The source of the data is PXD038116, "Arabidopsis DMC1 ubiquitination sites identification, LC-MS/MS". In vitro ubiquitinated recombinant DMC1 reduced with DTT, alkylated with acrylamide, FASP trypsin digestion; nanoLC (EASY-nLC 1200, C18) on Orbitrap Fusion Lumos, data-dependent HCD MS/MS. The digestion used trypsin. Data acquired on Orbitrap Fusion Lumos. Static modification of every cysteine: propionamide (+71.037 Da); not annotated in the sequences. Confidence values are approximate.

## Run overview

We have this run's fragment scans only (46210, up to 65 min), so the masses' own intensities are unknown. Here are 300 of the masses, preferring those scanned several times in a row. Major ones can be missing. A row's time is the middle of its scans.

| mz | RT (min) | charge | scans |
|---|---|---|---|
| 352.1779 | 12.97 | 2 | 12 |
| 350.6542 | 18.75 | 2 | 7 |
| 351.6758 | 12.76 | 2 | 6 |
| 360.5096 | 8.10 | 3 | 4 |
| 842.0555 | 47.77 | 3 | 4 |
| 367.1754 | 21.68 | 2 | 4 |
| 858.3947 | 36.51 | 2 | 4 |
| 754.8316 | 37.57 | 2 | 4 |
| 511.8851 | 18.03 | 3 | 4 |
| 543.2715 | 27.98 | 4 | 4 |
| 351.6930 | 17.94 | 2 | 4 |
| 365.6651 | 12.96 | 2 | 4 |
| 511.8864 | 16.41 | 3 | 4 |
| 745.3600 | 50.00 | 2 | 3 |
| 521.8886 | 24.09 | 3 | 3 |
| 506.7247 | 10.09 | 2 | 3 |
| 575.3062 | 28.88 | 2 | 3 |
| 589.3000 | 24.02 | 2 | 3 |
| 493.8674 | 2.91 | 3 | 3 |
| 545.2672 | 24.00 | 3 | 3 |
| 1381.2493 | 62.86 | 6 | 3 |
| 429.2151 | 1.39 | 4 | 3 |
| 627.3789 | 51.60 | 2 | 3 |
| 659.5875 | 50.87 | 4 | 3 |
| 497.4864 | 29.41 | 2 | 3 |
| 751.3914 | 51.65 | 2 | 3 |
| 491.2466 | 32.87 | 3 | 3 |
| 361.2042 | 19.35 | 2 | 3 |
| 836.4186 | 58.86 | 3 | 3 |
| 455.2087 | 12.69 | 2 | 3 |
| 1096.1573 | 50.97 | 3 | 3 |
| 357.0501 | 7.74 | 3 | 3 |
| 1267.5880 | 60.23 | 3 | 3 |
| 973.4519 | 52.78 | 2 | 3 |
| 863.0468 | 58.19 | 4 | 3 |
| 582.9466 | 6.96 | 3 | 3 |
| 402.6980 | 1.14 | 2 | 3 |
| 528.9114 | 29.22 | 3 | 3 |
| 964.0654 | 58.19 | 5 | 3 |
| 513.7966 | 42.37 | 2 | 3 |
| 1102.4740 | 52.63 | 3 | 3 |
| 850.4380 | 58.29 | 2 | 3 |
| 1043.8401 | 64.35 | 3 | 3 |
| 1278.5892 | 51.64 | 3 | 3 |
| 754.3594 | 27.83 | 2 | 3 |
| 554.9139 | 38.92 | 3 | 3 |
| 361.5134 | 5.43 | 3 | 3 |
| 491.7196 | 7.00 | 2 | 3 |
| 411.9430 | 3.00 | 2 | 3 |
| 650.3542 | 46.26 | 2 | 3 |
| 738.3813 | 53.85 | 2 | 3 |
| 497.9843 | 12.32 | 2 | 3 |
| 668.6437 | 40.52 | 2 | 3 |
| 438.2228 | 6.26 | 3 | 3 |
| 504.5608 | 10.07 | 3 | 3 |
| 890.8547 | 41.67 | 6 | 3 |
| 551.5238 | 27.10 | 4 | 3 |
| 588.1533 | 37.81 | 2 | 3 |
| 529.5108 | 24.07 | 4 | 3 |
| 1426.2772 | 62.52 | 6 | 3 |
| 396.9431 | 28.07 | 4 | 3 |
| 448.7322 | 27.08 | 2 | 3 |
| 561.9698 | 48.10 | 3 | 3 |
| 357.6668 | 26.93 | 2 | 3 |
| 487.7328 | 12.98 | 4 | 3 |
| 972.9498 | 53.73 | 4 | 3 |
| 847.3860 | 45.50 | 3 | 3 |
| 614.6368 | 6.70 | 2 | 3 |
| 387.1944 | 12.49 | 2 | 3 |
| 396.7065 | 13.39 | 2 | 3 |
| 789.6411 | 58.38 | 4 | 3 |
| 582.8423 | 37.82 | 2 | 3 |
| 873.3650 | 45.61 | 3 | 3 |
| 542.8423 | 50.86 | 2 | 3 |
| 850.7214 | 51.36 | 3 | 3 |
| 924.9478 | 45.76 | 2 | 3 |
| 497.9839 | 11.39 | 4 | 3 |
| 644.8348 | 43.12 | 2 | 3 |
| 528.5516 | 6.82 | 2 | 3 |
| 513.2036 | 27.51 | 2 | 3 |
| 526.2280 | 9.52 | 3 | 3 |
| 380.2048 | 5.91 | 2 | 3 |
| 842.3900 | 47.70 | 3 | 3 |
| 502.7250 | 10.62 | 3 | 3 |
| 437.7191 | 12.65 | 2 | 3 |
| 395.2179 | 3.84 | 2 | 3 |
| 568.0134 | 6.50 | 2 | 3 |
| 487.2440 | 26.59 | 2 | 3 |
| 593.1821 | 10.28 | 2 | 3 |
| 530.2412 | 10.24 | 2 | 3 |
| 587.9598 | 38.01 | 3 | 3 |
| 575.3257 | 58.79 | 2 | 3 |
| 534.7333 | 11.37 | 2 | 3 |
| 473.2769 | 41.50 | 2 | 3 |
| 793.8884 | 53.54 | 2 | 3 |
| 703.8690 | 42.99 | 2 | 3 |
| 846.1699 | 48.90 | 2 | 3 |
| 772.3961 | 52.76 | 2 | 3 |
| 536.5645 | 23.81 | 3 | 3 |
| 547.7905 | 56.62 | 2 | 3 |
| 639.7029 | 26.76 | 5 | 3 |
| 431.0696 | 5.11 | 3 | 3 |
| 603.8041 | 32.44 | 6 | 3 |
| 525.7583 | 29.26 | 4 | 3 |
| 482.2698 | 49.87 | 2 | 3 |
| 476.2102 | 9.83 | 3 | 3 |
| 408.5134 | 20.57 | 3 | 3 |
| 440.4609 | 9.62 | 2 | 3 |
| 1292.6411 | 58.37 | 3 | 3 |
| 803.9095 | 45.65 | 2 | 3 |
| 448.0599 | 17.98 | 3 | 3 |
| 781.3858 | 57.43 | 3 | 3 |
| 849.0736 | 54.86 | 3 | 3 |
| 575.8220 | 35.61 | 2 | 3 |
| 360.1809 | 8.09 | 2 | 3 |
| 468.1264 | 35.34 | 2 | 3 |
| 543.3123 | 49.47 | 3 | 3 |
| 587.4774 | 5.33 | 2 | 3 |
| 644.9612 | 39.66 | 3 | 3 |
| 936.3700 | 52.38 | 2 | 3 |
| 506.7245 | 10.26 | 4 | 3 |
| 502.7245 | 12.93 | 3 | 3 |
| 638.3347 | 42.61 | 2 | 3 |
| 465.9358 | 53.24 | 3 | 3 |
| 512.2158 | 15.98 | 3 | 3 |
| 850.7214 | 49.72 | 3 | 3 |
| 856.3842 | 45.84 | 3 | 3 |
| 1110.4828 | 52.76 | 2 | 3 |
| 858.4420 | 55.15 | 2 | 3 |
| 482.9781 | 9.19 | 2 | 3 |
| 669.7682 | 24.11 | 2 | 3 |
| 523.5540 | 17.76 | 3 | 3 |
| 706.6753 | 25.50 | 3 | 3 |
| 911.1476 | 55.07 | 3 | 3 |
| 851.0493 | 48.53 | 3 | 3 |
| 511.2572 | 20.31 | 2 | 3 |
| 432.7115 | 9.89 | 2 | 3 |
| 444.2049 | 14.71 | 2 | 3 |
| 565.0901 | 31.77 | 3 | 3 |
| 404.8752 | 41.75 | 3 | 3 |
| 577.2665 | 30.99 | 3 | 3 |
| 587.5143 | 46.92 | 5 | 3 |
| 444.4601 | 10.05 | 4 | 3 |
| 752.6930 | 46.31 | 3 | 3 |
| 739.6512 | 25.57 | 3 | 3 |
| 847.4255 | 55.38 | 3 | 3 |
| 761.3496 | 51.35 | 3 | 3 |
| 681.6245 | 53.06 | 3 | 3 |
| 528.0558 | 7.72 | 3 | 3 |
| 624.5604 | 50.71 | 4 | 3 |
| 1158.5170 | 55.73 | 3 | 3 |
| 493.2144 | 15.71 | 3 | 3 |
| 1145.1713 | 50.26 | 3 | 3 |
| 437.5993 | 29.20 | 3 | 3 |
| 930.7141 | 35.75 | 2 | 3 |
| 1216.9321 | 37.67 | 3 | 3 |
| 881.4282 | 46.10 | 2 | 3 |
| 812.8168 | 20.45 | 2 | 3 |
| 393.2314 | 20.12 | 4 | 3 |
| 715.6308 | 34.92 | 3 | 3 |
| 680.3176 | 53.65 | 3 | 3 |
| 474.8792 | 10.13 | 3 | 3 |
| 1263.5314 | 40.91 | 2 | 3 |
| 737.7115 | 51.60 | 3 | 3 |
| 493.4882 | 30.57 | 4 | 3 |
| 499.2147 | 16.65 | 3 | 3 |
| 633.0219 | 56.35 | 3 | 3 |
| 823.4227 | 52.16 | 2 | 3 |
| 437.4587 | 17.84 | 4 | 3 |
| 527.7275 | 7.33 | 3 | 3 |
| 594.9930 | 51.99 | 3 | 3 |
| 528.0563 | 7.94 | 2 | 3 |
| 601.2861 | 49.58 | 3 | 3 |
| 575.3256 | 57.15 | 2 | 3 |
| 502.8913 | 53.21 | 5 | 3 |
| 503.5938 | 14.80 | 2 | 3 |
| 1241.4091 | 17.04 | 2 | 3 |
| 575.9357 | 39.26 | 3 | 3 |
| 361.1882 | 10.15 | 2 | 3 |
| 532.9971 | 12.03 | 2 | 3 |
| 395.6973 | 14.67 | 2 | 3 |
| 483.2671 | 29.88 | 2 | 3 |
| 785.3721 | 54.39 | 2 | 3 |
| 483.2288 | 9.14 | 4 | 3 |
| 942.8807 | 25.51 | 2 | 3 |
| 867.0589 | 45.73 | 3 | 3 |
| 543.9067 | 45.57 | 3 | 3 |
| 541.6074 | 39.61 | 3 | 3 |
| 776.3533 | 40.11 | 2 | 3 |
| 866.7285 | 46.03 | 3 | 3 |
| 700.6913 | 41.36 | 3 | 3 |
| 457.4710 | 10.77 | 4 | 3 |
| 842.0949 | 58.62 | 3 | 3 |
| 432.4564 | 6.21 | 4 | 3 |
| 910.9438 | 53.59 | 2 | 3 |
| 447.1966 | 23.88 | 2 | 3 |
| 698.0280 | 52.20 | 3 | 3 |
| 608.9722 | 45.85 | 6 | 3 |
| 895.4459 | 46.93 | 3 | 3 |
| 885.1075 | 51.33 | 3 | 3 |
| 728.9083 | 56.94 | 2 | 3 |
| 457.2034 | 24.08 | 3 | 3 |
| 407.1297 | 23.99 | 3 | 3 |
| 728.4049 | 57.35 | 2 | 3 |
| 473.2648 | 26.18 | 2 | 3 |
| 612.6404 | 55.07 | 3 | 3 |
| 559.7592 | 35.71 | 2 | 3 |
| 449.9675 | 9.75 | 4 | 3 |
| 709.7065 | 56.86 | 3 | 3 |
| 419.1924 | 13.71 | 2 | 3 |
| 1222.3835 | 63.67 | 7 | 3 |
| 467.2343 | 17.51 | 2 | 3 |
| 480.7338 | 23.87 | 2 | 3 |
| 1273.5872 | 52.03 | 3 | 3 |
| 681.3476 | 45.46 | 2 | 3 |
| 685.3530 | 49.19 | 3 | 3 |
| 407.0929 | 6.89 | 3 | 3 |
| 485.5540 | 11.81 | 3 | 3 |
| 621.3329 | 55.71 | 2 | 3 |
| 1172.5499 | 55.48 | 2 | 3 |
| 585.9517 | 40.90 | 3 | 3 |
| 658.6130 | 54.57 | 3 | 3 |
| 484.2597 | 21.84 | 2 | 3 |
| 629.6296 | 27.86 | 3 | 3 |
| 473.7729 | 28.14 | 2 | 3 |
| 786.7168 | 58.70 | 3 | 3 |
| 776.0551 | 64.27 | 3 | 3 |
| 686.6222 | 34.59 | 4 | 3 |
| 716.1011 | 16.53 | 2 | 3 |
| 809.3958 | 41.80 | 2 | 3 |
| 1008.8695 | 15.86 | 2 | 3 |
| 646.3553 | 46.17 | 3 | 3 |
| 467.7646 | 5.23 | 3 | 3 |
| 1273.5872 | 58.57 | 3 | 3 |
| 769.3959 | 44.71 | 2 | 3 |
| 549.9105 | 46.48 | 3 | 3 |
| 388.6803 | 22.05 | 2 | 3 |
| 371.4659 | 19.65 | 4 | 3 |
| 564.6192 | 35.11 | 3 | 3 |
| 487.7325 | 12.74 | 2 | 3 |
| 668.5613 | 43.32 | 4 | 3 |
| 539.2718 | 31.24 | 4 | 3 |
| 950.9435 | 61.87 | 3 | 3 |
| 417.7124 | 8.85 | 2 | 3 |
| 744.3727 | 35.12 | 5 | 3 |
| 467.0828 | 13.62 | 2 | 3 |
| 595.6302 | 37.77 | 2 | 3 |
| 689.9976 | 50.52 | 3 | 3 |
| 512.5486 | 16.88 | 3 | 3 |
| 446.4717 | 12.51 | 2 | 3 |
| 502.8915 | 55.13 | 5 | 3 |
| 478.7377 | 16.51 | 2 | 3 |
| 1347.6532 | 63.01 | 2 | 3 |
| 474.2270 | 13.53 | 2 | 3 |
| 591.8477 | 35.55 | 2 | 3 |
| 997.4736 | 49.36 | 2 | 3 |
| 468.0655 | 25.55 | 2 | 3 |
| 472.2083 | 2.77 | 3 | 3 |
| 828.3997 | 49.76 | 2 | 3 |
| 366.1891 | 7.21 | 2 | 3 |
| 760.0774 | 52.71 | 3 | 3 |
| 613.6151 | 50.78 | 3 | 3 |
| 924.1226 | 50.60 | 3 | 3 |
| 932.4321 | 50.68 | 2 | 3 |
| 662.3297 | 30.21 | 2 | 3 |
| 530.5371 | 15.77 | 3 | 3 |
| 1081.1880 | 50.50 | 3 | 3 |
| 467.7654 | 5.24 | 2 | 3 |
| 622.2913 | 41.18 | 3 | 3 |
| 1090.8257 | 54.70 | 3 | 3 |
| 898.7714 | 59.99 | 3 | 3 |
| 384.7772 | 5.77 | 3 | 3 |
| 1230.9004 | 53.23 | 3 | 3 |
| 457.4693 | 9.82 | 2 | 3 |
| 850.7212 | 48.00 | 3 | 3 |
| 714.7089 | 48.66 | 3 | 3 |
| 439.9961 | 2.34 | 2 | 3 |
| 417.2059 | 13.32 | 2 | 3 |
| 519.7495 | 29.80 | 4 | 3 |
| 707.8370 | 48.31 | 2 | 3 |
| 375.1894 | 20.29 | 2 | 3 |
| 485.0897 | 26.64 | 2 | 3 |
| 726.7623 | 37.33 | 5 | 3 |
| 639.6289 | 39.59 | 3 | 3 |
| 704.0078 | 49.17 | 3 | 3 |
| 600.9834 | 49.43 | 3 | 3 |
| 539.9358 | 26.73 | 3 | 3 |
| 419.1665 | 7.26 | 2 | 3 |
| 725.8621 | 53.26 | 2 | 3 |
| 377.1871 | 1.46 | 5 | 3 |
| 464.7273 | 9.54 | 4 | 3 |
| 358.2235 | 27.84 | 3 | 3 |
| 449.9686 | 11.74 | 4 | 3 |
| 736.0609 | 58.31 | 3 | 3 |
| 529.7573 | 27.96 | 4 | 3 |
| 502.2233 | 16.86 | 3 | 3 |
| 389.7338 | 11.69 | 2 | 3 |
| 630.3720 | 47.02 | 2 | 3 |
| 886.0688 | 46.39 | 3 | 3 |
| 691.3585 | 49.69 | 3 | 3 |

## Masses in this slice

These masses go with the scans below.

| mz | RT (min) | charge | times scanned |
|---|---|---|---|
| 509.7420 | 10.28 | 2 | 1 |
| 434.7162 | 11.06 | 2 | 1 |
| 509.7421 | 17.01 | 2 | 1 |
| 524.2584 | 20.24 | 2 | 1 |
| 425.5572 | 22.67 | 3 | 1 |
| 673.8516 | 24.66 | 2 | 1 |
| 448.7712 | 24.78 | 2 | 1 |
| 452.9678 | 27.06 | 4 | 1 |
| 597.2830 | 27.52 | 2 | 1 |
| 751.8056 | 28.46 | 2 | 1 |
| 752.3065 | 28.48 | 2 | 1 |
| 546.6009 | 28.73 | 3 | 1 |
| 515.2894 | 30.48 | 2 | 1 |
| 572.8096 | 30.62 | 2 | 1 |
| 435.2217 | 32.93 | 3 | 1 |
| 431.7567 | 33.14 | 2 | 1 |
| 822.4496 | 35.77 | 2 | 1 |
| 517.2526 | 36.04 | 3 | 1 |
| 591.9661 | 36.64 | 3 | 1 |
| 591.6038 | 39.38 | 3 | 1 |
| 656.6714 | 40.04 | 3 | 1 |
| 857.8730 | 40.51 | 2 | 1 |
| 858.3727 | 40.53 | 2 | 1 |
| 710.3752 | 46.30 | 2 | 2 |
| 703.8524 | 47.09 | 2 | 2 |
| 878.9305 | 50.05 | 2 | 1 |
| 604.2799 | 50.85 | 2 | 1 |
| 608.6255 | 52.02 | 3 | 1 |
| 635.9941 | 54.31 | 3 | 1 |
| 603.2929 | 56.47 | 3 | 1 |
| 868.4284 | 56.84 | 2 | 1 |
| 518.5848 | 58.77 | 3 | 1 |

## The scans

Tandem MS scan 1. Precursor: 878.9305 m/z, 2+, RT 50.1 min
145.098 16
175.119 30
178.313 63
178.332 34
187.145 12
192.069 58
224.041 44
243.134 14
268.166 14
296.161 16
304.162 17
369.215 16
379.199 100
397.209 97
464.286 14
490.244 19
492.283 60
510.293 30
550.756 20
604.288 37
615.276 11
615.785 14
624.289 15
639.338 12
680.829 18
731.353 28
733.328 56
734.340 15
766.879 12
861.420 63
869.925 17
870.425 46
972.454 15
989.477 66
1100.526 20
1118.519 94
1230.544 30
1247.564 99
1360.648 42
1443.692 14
Peaks accounted for: 175.12 -> y1, 304.16 -> y2, 490.24 -> y3, 604.29 -> y4, 733.33 -> y5, 861.42 -> y6, 989.48 -> y7, 1118.52 -> y8, 1247.56 -> y9, 624.29 -> y9++, 1360.65 -> y10, 680.83 -> y10++, 731.35 -> y11++, 766.88 -> y12++, 296.16 -> b3, 397.21 -> b4, 510.29 -> b5, 639.34 -> b6, 972.45 -> y7-NH3, 1100.53 -> y8-H2O, 550.76 -> y8-H2O++, 1230.54 -> y9-NH3, 615.28 -> y9-H2O++, 1443.69 -> y11-H2O, 379.20 -> b4-H2O, 492.28 -> b5-H2O, 268.17 -> a3, 369.22 -> a4, 869.93 -> precursor-H2O++, 870.43 -> precursor-NH3++, 243.13 -> int LE
Assignment: (-17.03)-QLATLEEQKENWER 99%

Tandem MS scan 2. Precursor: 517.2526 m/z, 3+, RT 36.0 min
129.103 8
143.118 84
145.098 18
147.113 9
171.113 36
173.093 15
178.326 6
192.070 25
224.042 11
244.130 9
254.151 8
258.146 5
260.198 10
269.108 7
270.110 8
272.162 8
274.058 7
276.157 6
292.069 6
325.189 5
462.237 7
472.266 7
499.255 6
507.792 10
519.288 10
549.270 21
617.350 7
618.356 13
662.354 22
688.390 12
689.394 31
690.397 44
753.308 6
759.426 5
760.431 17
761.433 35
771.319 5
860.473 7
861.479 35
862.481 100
Peaks accounted for: 147.11 -> y1, 276.16 -> y2, 462.24 -> y3, 549.27 -> y4, 662.35 -> y5, 129.10 -> y1-H2O, 258.15 -> y2-H2O, 771.32 -> b7-H2O
Assignment: EEKDGETVISWEK 99%
Looks chimeric with: AVTAAVEELK (2+), giving 171.11 -> b2, 260.20 -> y2, 272.16 -> b3, 617.35 -> y5, 688.39 -> y6, 759.43 -> y7, 860.47 -> y8

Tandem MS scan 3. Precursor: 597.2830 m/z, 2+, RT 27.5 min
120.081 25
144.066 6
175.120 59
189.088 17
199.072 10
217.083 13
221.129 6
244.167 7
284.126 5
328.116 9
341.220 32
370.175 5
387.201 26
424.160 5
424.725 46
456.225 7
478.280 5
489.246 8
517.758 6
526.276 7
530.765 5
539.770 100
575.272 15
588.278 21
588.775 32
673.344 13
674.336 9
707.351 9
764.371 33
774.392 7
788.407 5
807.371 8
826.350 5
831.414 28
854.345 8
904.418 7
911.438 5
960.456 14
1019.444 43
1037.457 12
Peaks accounted for: 175.12 -> y1, 387.20 -> y3, 424.73 -> y7++, 489.25 -> y8++, 539.77 -> y9++, 217.08 -> b2, 807.37 -> b7, 904.42 -> b8, 1019.44 -> b9, 370.18 -> y3-NH3, 526.28 -> y4-NH3, 673.34 -> y5-NH3, 774.39 -> y6-NH3, 831.41 -> y7-NH3, 960.46 -> y8-NH3, 530.77 -> y9-H2O++, 199.07 -> b2-H2O, 328.12 -> b3-H2O, 189.09 -> a2, 588.28 -> precursor-H2O++, 588.78 -> precursor-NH3++, 120.08 -> Imm-F
Assignment: DTEGTFRPDR 99%

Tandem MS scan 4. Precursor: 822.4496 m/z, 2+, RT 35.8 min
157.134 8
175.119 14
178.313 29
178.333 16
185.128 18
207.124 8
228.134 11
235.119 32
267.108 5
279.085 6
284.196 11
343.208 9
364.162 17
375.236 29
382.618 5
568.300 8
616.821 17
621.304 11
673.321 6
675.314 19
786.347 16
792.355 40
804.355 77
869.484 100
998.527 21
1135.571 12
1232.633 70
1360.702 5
Peaks accounted for: 175.12 -> y1, 343.21 -> y3, 869.48 -> y9, 998.53 -> y10, 1135.57 -> y11, 568.30 -> y11++, 1232.63 -> y12, 616.82 -> y12++, 1360.70 -> y13, 185.13 -> b2, 284.20 -> b3, 157.13 -> a2, 207.12 -> int PH-CO, 228.13 -> int VQ, 235.12 -> int PH, 267.11 -> int HE, 364.16 -> int PHE
Assignment: ALVQPHEPGATTVPAR 99%

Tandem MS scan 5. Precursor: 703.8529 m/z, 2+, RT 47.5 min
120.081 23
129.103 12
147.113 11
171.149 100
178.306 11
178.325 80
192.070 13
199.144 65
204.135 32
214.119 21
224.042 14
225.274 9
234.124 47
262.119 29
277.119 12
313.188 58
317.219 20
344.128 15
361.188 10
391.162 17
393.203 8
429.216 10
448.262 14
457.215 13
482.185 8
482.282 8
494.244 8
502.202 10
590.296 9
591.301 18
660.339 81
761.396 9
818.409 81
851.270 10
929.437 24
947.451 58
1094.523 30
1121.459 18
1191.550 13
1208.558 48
Peaks accounted for: 147.11 -> y1, 204.14 -> y2, 317.22 -> y3, 448.26 -> y4, 660.34 -> y6, 818.41 -> y8, 947.45 -> y9, 1094.52 -> y10, 1208.56 -> y11, 199.14 -> b2, 313.19 -> b3, 129.10 -> y1-H2O, 929.44 -> y9-H2O, 171.15 -> a2, 214.12 -> int VN, 234.12 -> int NF-CO, 262.12 -> int NF, 277.12 -> int FE, 344.13 -> int PDM, 361.19 -> int VNF, 391.16 -> int NFE, 457.22 -> int PDMI, 120.08 -> Imm-F
Assignment: VVNFEGTPDMIGK 99%

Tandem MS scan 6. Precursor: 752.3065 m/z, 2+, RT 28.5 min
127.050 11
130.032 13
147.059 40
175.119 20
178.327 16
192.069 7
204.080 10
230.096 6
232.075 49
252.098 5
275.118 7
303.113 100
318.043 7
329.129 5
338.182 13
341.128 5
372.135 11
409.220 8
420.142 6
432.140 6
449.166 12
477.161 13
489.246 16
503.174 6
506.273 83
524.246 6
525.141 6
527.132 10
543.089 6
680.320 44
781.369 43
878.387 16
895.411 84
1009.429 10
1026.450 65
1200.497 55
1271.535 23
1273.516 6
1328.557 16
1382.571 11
Peaks accounted for: 175.12 -> y1, 338.18 -> y2, 409.22 -> y3, 506.27 -> y4, 680.32 -> y5, 781.37 -> y6, 895.41 -> y7, 1026.45 -> y8, 1200.50 -> y9, 1271.54 -> y10, 1328.56 -> y11, 232.08 -> b2, 303.11 -> b3, 477.16 -> b4, 489.25 -> y4-NH3, 878.39 -> y7-NH3, 1009.43 -> y8-NH3, 147.06 -> a1, 204.08 -> a2, 275.12 -> a3, 449.17 -> a4
Assignment: CGACMNTCPAYR at M+1 99%

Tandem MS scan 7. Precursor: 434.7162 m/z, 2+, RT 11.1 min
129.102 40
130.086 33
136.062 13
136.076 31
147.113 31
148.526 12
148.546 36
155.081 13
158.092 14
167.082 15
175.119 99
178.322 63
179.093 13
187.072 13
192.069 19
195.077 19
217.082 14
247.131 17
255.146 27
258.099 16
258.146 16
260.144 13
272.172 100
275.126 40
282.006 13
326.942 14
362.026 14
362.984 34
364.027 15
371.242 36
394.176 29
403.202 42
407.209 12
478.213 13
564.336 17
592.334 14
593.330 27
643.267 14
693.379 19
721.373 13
Peaks accounted for: -
Assignment: unknown

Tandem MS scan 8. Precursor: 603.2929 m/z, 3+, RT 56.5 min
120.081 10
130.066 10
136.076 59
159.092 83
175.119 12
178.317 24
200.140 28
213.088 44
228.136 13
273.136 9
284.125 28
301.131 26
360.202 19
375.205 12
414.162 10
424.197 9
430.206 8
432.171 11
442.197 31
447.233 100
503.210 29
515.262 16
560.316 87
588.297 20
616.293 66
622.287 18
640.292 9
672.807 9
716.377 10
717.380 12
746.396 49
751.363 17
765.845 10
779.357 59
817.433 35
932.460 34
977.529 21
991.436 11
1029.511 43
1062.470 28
Peaks accounted for: 175.12 -> y1, 360.20 -> y3, 447.23 -> y4, 560.32 -> y5, 746.40 -> y6, 817.43 -> y7, 932.46 -> y8, 1029.51 -> y9, 515.26 -> y9++, 301.13 -> b2, 432.17 -> b3, 503.21 -> b4, 616.29 -> b5, 779.36 -> b6, 991.44 -> b8, 1062.47 -> b9, 430.21 -> y4-NH3, 414.16 -> b3-H2O, 273.14 -> a2, 588.30 -> a5, 751.36 -> a6, 213.09 -> int PD, 284.13 -> int PDA, 136.08 -> Imm-Y, 159.09 -> Imm-W
Assignment: HYMALYPDAWLSGQR 99%

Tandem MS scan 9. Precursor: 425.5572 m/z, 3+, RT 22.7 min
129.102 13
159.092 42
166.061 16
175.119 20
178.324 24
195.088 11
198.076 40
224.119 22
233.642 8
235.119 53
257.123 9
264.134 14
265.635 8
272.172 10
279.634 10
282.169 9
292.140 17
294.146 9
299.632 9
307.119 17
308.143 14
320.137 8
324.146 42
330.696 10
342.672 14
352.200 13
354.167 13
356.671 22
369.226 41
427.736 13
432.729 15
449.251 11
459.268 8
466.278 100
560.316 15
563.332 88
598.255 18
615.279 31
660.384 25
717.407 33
Peaks accounted for: 175.12 -> y1, 272.17 -> y2, 369.23 -> y3, 466.28 -> y4, 233.64 -> y4++, 563.33 -> y5, 282.17 -> y5++, 660.38 -> y6, 330.70 -> y6++, 717.41 -> y7, 427.74 -> y8++, 324.15 -> b2, 279.63 -> b4++, 615.28 -> b5, 308.14 -> b5++, 356.67 -> b6++, 352.20 -> y3-NH3, 449.25 -> y4-NH3, 195.09 -> int HG, 235.12 -> int HP, 292.14 -> int PHG, 159.09 -> Imm-W
Assignment: WHPHGPPPPPR 99%

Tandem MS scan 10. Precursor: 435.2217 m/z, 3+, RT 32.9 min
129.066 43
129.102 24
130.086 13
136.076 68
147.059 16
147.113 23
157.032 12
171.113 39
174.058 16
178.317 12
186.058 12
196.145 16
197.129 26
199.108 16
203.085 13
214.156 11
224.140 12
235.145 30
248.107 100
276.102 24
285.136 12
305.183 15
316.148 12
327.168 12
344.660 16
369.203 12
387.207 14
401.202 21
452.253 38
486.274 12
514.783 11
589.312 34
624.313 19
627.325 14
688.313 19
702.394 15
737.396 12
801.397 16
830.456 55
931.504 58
Peaks accounted for: 147.11 -> y1, 305.18 -> y3, 452.25 -> y4, 589.31 -> y5, 702.39 -> y6, 830.46 -> y8, 931.50 -> y9, 514.78 -> y10++, 276.10 -> b2, 129.10 -> y1-H2O, 130.09 -> y1-NH3, 248.11 -> a2, 129.07 -> int GA, 171.11 -> int PT-CO, 199.11 -> int PT, 285.14 -> int HF, 327.17 -> int PTGA
Assignment: TCPTGAIHFGTK 99%

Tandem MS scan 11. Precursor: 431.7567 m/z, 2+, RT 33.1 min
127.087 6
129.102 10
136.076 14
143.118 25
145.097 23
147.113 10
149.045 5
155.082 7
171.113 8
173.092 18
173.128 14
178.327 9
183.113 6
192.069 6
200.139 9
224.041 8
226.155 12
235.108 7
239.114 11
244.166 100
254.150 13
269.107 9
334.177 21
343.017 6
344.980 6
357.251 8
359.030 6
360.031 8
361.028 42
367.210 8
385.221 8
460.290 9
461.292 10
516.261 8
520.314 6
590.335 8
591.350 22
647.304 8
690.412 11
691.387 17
Peaks accounted for: 147.11 -> y1, 244.17 -> y2, 357.25 -> y3, 520.31 -> y4, 591.35 -> y5, 690.41 -> y6, 173.09 -> b2, 129.10 -> y1-H2O, 226.16 -> y2-H2O, 155.08 -> b2-H2O, 254.15 -> b3-H2O, 145.10 -> a2, 143.12 -> int VA-CO, 171.11 -> int VA, 235.11 -> int AY, 334.18 -> int VAY, 136.08 -> Imm-Y
Assignment: ATVAYIPK 99%

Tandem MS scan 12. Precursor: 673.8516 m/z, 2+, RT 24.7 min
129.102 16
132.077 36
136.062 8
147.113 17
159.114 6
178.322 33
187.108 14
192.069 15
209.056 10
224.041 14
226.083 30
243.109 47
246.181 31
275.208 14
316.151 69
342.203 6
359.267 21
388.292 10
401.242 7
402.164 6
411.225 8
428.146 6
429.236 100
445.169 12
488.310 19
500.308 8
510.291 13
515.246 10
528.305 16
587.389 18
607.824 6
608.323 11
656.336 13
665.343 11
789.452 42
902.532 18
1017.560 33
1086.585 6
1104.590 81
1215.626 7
Peaks accounted for: 147.11 -> y1, 275.21 -> y2, 388.29 -> y3, 587.39 -> y5, 789.45 -> y7, 902.53 -> y8, 1017.56 -> y9, 1104.59 -> y10, 243.11 -> b2, 445.17 -> b4, 129.10 -> y1-H2O, 1086.59 -> y10-H2O, 1215.63 -> y11-NH3, 607.82 -> y11-H2O++, 226.08 -> b2-NH3, 428.15 -> b4-NH3, 665.34 -> precursor-NH3++, 316.15 -> int SDI, 402.16 -> int SDAQ
Assignment: NQSDISDAQIKK 99%

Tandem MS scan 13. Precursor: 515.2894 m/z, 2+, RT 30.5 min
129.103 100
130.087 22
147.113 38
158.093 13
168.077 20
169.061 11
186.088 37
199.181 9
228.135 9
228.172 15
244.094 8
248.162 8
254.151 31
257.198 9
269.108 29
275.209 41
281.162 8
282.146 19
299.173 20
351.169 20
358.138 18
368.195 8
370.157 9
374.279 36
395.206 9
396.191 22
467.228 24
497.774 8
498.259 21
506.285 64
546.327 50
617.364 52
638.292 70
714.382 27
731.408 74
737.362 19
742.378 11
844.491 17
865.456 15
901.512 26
Peaks accounted for: 147.11 -> y1, 275.21 -> y2, 374.28 -> y3, 546.33 -> y5, 617.36 -> y6, 731.41 -> y7, 844.49 -> y8, 901.51 -> y9, 186.09 -> b2, 299.17 -> b3, 129.10 -> y1-H2O, 130.09 -> y1-NH3, 257.20 -> y2-H2O, 714.38 -> y7-NH3, 168.08 -> b2-H2O, 169.06 -> b2-NH3, 281.16 -> b3-H2O, 282.15 -> b3-NH3, 395.21 -> b4-H2O, 396.19 -> b4-NH3, 467.23 -> b5-NH3, 638.29 -> b7-H2O, 737.36 -> b8-H2O, 865.46 -> b9-H2O, 158.09 -> a2, 506.29 -> precursor-H2O++, 228.14 -> int IN, 228.17 -> int VK, 244.09 -> int AGD, 358.14 -> int NAGD
Assignment: QGINAGDVKK 99%

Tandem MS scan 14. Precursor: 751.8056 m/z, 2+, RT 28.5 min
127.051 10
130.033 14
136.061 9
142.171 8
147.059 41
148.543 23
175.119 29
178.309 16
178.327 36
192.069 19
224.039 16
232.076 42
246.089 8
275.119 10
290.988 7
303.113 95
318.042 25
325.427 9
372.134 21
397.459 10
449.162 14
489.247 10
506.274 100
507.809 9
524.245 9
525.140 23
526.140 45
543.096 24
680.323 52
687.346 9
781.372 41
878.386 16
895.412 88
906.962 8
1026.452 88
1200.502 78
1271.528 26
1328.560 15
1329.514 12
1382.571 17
Peaks accounted for: 175.12 -> y1, 506.27 -> y4, 680.32 -> y5, 781.37 -> y6, 895.41 -> y7, 1026.45 -> y8, 1200.50 -> y9, 1271.53 -> y10, 1328.56 -> y11, 232.08 -> b2, 303.11 -> b3, 489.25 -> y4-NH3, 878.39 -> y7-NH3, 147.06 -> a1, 275.12 -> a3
Assignment: CGACMNTCPAYR 99%

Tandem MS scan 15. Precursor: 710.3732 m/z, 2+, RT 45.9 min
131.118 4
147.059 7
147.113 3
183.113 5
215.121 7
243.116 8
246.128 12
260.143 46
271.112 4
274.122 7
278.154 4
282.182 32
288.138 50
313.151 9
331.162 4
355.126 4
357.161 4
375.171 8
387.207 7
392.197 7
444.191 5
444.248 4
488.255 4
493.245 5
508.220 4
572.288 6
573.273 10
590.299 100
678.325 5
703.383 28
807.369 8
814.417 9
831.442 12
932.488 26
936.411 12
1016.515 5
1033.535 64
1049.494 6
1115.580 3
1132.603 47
Peaks accounted for: -
Assignment: unidentified
Some peaks fit a peptide that may have been co-isolated: ENELEEAVMSDR (2+), giving 508.22 -> y4, 678.33 -> y6, 807.37 -> y7, 936.41 -> y8, 1049.49 -> y9

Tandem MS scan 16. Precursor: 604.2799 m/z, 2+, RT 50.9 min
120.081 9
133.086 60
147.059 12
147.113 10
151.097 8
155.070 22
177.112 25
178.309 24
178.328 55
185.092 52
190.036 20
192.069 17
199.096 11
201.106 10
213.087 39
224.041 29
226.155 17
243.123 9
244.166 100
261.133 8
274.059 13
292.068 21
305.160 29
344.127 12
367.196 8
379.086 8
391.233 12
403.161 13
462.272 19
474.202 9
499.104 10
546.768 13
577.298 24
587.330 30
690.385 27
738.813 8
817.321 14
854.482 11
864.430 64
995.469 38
Peaks accounted for: 147.11 -> y1, 244.17 -> y2, 391.23 -> y3, 462.27 -> y4, 577.30 -> y5, 690.39 -> y6, 864.43 -> y7, 995.47 -> y8, 546.77 -> y9++, 213.09 -> b2, 344.13 -> b3, 817.32 -> b7, 226.16 -> y2-H2O, 185.09 -> a2, 474.20 -> int CLDA, 120.08 -> Imm-F
Assignment: DPMCLDAFPK 99%

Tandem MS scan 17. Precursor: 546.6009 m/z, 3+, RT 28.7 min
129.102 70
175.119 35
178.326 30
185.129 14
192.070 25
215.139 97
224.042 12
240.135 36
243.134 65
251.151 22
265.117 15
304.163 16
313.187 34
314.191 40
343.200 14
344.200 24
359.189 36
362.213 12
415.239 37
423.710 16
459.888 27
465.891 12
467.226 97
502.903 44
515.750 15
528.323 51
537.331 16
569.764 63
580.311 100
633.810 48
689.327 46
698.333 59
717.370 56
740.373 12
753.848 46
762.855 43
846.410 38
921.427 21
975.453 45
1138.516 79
Peaks accounted for: 175.12 -> y1, 304.16 -> y2, 467.23 -> y3, 580.31 -> y4, 717.37 -> y5, 359.19 -> y5++, 846.41 -> y6, 423.71 -> y6++, 975.45 -> y7, 1138.52 -> y8, 569.76 -> y8++, 633.81 -> y9++, 698.33 -> y10++, 465.89 -> y10+++, 762.86 -> y11++, 243.13 -> b2, 921.43 -> b7, 689.33 -> y10-H2O++, 753.85 -> y11-H2O++, 215.14 -> a2, 251.15 -> int HL
Assignment: LEEKYEEHLYER 99%

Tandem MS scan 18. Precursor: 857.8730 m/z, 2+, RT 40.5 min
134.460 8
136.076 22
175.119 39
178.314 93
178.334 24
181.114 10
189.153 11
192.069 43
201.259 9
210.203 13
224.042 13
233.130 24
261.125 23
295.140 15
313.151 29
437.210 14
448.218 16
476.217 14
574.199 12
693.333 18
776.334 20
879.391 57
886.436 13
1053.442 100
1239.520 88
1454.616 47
Peaks accounted for: 175.12 -> y1, 437.21 -> y3, 693.33 -> y5, 879.39 -> y7, 1053.44 -> y8, 1239.52 -> y9, 1454.62 -> y11, 776.33 -> y12++, 261.13 -> b2, 476.22 -> b4, 233.13 -> a2, 448.22 -> a4, 295.14 -> int PSQ-H2O, 313.15 -> int PSQ, 136.08 -> Imm-Y
Assignment: YPSQWCGEQQFDR 99%

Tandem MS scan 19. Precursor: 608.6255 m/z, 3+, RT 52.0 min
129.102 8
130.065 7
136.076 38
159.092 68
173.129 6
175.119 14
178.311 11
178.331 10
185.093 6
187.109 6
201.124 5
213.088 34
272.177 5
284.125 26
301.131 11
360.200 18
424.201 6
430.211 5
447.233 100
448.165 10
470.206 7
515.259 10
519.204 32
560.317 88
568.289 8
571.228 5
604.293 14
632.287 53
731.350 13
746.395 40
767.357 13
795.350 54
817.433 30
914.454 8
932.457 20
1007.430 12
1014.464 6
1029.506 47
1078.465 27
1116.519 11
Against scan 8, the neutral mass is about 16.00 Da heavier. The peaks in common include scan 8's y3, y4, y5, y6, y7, y8, y9 and y9++. Shifted by that mass: scan 8's b3 to 448.17, b4 to 519.20, b5 to 632.29, b6 to 795.35, b8 to 1007.43.
Peaks accounted for: 175.12 -> y1, 360.20 -> y3, 447.23 -> y4, 560.32 -> y5, 746.40 -> y6, 817.43 -> y7, 932.46 -> y8, 1029.51 -> y9, 515.26 -> y9++, 301.13 -> b2, 448.17 -> b3, 519.20 -> b4, 632.29 -> b5, 795.35 -> b6, 1007.43 -> b8, 1078.47 -> b9, 914.45 -> y8-H2O, 568.29 -> b5-CH4SO, 731.35 -> b6-CH4SO, 1014.46 -> b9-CH4SO, 604.29 -> a5, 767.36 -> a6, 173.13 -> int LS-CO, 185.09 -> int PD-CO, 201.12 -> int LS, 213.09 -> int PD, 284.13 -> int PDA, 470.21 -> int PDAW, 136.08 -> Imm-Y, 159.09 -> Imm-W
Assignment: HYM(+15.99)ALYPDAWLSGQR 99%

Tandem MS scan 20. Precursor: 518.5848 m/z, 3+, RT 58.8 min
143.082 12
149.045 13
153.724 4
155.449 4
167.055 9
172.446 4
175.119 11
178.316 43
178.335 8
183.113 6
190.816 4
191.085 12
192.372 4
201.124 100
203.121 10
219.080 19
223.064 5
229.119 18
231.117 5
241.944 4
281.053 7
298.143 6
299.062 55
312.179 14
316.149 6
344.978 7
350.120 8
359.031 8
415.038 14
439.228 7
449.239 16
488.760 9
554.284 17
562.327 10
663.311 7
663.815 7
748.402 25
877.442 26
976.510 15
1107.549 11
Peaks accounted for: 175.12 -> y1, 312.18 -> y2, 449.24 -> y3, 562.33 -> y4, 748.40 -> y5, 877.44 -> y6, 439.23 -> y6++, 976.51 -> y7, 488.76 -> y7++, 1107.55 -> y8, 554.28 -> y8++, 663.31 -> y10++, 229.12 -> b2, 316.15 -> b3, 298.14 -> b3-H2O, 201.12 -> a2, 191.09 -> int SM-CO, 203.12 -> int MV-CO, 219.08 -> int SM, 231.12 -> int MV, 350.12 -> int SMM, 663.82 -> y10++ iso1
Assignment: DLSMMVEWLHHR 99%

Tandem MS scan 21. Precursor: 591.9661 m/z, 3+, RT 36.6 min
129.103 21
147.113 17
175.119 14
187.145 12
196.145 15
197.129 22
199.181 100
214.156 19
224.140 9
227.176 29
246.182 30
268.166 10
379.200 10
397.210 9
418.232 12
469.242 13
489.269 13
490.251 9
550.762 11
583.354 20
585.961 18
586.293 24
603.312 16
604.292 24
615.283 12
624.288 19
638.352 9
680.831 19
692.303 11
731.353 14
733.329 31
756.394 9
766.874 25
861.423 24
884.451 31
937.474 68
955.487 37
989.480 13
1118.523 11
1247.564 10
Against scan 1, the neutral mass is about 17.03 Da heavier. The peaks in common include scan 1's y6, y7, y8, y9, y9++, y10++, y11++ and y12++.
Peaks accounted for: 175.12 -> y1, 604.29 -> y4, 733.33 -> y5, 861.42 -> y6, 989.48 -> y7, 1118.52 -> y8, 1247.56 -> y9, 624.29 -> y9++, 680.83 -> y10++, 731.35 -> y11++, 766.87 -> y12++, 550.76 -> y8-H2O++, 615.28 -> y9-H2O++, 224.14 -> b2-H2O, 397.21 -> b4-NH3, 638.35 -> b6-H2O, 214.16 -> a2, 585.96 -> precursor-H2O+++, 586.29 -> precursor-NH3+++
Assignment: QLATLEEQKENWER 99%

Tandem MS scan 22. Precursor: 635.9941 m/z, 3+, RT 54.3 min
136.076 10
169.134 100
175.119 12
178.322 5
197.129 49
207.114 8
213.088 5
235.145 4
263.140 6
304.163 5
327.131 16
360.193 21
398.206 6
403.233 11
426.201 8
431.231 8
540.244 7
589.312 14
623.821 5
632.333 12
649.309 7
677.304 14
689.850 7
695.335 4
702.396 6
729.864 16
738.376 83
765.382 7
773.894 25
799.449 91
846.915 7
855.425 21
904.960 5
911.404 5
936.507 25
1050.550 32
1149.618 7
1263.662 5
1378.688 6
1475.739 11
Peaks accounted for: 175.12 -> y1, 304.16 -> y2, 403.23 -> y3, 589.31 -> y4, 702.40 -> y5, 799.45 -> y6, 936.51 -> y7, 1050.55 -> y8, 1149.62 -> y9, 1263.66 -> y10, 632.33 -> y10++, 1378.69 -> y11, 689.85 -> y11++, 1475.74 -> y12, 738.38 -> y12++, 773.89 -> y13++, 855.43 -> y14++, 904.96 -> y15++, 197.13 -> b2, 360.19 -> b3, 431.23 -> b4, 623.82 -> y10-NH3++, 729.86 -> y12-NH3++, 765.38 -> y13-NH3++, 846.92 -> y14-NH3++, 169.13 -> a2, 213.09 -> int PD, 235.15 -> int VY-CO, 263.14 -> int VY, 327.13 -> int PDN, 426.20 -> int PDNV, 540.24 -> int PDNVN, 677.30 -> int PDNVNH, 136.08 -> Imm-Y
Assignment: PVYAPDNVNHPLWVER 99%

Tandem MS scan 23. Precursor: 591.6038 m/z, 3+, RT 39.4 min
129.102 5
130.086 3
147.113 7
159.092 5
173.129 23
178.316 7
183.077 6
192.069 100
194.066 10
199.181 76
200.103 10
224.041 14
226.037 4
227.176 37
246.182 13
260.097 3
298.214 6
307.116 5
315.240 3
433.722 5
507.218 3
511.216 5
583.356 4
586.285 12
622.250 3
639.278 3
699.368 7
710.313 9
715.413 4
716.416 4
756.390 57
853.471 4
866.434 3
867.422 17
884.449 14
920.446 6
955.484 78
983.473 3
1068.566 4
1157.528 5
Peaks accounted for: 147.11 -> y1, 983.47 -> y8, 1157.53 -> y9, 129.10 -> y1-H2O, 130.09 -> y1-NH3, 173.13 -> a2, 159.09 -> Imm-W
Assignment: TVDNWCDDHDQILK 60%

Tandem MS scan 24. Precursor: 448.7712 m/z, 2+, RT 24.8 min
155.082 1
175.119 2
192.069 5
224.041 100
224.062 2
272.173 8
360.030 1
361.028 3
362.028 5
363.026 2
Peaks accounted for: 175.12 -> y1
Assignment: TSLVIAHR 60%

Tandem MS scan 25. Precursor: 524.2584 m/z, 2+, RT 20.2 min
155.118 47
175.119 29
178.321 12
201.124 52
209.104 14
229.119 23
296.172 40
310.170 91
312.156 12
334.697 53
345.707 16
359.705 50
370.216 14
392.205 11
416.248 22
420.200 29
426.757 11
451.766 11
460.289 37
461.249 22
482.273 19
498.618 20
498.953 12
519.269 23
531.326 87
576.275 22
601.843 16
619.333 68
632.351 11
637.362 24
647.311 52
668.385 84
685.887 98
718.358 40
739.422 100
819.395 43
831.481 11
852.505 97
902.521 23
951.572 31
Peaks accounted for: 175.12 -> y1, 461.25 -> y4, 576.28 -> y5, 647.31 -> y6, 819.40 -> y8, 229.12 -> b2, 312.16 -> b3-H2O, 201.12 -> a2
Assignment: DLTAADGQTR 99%

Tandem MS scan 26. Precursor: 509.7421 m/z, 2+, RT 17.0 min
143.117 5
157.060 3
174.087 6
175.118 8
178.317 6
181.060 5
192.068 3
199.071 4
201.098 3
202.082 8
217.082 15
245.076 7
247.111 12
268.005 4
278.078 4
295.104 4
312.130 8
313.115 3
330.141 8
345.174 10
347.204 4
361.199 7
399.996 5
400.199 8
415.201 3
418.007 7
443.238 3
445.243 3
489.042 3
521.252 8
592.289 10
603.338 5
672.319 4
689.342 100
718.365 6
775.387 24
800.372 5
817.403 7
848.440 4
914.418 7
Peaks accounted for: 175.12 -> y1, 347.20 -> y3, 521.25 -> y4, 592.29 -> y5, 689.34 -> y6, 345.17 -> y6++, 817.40 -> y7, 202.08 -> b2, 330.14 -> b3, 672.32 -> y6-NH3, 800.37 -> y7-NH3, 400.20 -> y7-H2O++, 312.13 -> b3-H2O, 313.12 -> b3-NH3, 174.09 -> a2
Assignment: NSQPACTAR 99%

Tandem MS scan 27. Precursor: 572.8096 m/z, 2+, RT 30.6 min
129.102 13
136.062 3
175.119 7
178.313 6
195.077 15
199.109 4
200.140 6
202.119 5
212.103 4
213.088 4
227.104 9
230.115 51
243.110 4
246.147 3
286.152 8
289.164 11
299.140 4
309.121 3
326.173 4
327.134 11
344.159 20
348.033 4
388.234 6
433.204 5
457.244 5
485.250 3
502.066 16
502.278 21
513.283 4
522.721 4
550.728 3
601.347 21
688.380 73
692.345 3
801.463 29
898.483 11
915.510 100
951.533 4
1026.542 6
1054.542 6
Peaks accounted for: 175.12 -> y1, 289.16 -> y3, 388.23 -> y4, 502.28 -> y5, 601.35 -> y6, 688.38 -> y7, 801.46 -> y8, 915.51 -> y9, 230.12 -> b2, 344.16 -> b3, 457.24 -> b4, 485.25 -> y5-NH3, 898.48 -> y9-NH3, 1026.54 -> y10-NH3, 513.28 -> y10-H2O++, 212.10 -> b2-H2O, 213.09 -> b2-NH3, 327.13 -> b3-NH3, 202.12 -> a2, 243.11 -> int QN
Assignment: TQNLSVNVGGR 99%

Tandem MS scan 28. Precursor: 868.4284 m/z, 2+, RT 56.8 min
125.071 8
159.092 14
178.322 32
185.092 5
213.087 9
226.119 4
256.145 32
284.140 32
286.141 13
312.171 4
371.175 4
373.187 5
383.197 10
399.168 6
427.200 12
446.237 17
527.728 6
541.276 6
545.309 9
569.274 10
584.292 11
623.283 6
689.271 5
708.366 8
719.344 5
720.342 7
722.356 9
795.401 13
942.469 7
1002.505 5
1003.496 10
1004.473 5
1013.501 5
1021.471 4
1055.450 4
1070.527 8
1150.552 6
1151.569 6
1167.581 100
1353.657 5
Peaks accounted for: 446.24 -> y4, 545.31 -> y5, 708.37 -> y6, 795.40 -> y7, 942.47 -> y8, 1013.50 -> y9, 1070.53 -> y10, 1167.58 -> y11, 584.29 -> y11++, 1353.66 -> y12, 286.14 -> b3, 383.20 -> b4, 569.27 -> b5, 1150.55 -> y11-NH3, 541.28 -> a5, 185.09 -> int DP-CO, 213.09 -> int DP, 226.12 -> int PGA, 256.15 -> int PW-CO, 284.14 -> int PW, 373.19 -> int PGAF, 399.17 -> int DPW, 623.28 -> int PGAFSY, 159.09 -> Imm-W
Assignment: VADPWPGAFSYVGNQK 99%

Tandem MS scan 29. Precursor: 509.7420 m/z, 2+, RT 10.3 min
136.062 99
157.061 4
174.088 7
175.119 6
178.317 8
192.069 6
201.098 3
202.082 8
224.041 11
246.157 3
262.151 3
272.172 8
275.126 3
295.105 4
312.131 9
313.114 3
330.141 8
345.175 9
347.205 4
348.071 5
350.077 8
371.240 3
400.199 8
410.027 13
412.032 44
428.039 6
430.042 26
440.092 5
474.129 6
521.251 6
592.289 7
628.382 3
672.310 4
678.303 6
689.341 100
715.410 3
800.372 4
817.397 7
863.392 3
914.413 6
Same precursor as scan 26, but 7 min earlier. The peaks in common include that scan's b3, y1, y3, y4, y5, y6, y6++ and y7.
Peaks accounted for: 175.12 -> y1, 246.16 -> y2, 347.21 -> y3, 521.25 -> y4, 592.29 -> y5, 689.34 -> y6, 345.18 -> y6++, 817.40 -> y7, 202.08 -> b2, 330.14 -> b3, 672.31 -> y6-NH3, 800.37 -> y7-NH3, 400.20 -> y7-H2O++, 312.13 -> b3-H2O, 313.11 -> b3-NH3, 174.09 -> a2
Assignment: NSQPACTAR 99%

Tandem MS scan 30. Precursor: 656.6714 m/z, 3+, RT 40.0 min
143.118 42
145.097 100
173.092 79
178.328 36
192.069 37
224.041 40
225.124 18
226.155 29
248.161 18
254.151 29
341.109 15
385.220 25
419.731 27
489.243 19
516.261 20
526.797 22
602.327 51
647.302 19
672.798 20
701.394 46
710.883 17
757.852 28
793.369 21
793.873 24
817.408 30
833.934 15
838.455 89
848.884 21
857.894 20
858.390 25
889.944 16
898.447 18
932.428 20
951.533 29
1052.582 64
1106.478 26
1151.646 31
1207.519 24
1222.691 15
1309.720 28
Peaks accounted for: 489.24 -> y4, 602.33 -> y5, 701.39 -> y6, 838.46 -> y7, 419.73 -> y7++, 951.53 -> y8, 1052.58 -> y9, 526.80 -> y9++, 1151.65 -> y10, 1222.69 -> y11, 1309.72 -> y12, 833.93 -> y15++, 898.45 -> y16++, 173.09 -> b2, 710.88 -> y13-NH3++, 889.94 -> y16-NH3++, 145.10 -> a2
Assignment: TAEDNQSAVTIHVLQGER 90%

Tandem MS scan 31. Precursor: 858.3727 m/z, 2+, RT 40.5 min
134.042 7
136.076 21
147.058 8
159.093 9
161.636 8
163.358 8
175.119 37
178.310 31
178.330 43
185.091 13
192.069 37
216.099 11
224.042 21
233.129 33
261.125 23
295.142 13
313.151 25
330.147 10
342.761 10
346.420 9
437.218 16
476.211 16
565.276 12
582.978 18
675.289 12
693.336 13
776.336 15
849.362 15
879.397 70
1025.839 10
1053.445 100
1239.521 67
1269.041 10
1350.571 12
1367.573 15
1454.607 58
Peaks accounted for: 175.12 -> y1, 437.22 -> y3, 565.28 -> y4, 693.34 -> y5, 879.40 -> y7, 1053.45 -> y8, 1239.52 -> y9, 1367.57 -> y10, 1454.61 -> y11, 776.34 -> y12++, 261.13 -> b2, 476.21 -> b4, 1350.57 -> y10-NH3, 675.29 -> y10-H2O++, 330.15 -> b3-H2O, 233.13 -> a2, 849.36 -> precursor-NH3++, 185.09 -> int PS, 216.10 -> int SQ, 295.14 -> int PSQ-H2O, 313.15 -> int PSQ, 136.08 -> Imm-Y, 159.09 -> Imm-W
Assignment: YPSQWCGEQQFDR at M+1 99%

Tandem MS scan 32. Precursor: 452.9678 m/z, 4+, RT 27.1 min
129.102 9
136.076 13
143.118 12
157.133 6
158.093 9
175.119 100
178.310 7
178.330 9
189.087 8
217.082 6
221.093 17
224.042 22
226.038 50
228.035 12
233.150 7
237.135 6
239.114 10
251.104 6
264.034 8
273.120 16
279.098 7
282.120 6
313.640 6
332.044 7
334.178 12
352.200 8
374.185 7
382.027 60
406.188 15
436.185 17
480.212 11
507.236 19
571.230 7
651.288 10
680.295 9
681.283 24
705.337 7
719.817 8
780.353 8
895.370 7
Peaks accounted for: 175.12 -> y1, 406.19 -> y3, 507.24 -> y4, 681.28 -> y5, 780.35 -> y6, 895.37 -> y7, 651.29 -> y10++, 719.82 -> y11++, 480.21 -> y11+++, 158.09 -> y1-NH3, 136.08 -> Imm-Y
Assignment: TGIVHYDKDVCTGCR 99%

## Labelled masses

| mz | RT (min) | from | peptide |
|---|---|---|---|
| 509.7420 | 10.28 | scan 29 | NSQPACTAR |
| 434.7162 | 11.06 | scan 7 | not assigned |
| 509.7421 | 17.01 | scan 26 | NSQPACTAR |
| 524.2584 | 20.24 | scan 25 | DLTAADGQTR |
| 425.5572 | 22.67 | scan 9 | WHPHGPPPPPR |
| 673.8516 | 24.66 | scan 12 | NQSDISDAQIKK |
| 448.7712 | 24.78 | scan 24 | TSLVIAHR (uncertain) |
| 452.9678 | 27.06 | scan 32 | TGIVHYDKDVCTGCR |
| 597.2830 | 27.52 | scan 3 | DTEGTFRPDR |
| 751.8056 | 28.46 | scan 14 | CGACMNTCPAYR |
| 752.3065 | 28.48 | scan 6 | CGACMNTCPAYR at M+1 |
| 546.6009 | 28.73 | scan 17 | LEEKYEEHLYER |
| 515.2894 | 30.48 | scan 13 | QGINAGDVKK |
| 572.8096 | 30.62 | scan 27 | TQNLSVNVGGR |
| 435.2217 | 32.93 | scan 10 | TCPTGAIHFGTK |
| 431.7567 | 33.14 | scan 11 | ATVAYIPK |
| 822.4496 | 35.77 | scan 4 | ALVQPHEPGATTVPAR |
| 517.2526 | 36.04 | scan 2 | EEKDGETVISWEK |
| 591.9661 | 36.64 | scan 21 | QLATLEEQKENWER |
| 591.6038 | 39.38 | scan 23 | TVDNWCDDHDQILK (uncertain) |
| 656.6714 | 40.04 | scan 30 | TAEDNQSAVTIHVLQGER |
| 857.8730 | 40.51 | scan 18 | YPSQWCGEQQFDR |
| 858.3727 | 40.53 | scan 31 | YPSQWCGEQQFDR at M+1 |
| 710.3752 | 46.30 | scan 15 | not assigned |
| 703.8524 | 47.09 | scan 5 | VVNFEGTPDMIGK |
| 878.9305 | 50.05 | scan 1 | (-17.03)-QLATLEEQKENWER |
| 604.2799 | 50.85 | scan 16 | DPMCLDAFPK |
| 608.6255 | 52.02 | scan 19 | HYM(+15.99)ALYPDAWLSGQR |
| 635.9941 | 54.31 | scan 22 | PVYAPDNVNHPLWVER |
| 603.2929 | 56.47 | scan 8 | HYMALYPDAWLSGQR |
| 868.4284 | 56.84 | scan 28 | VADPWPGAFSYVGNQK |
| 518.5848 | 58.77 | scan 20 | DLSMMVEWLHHR |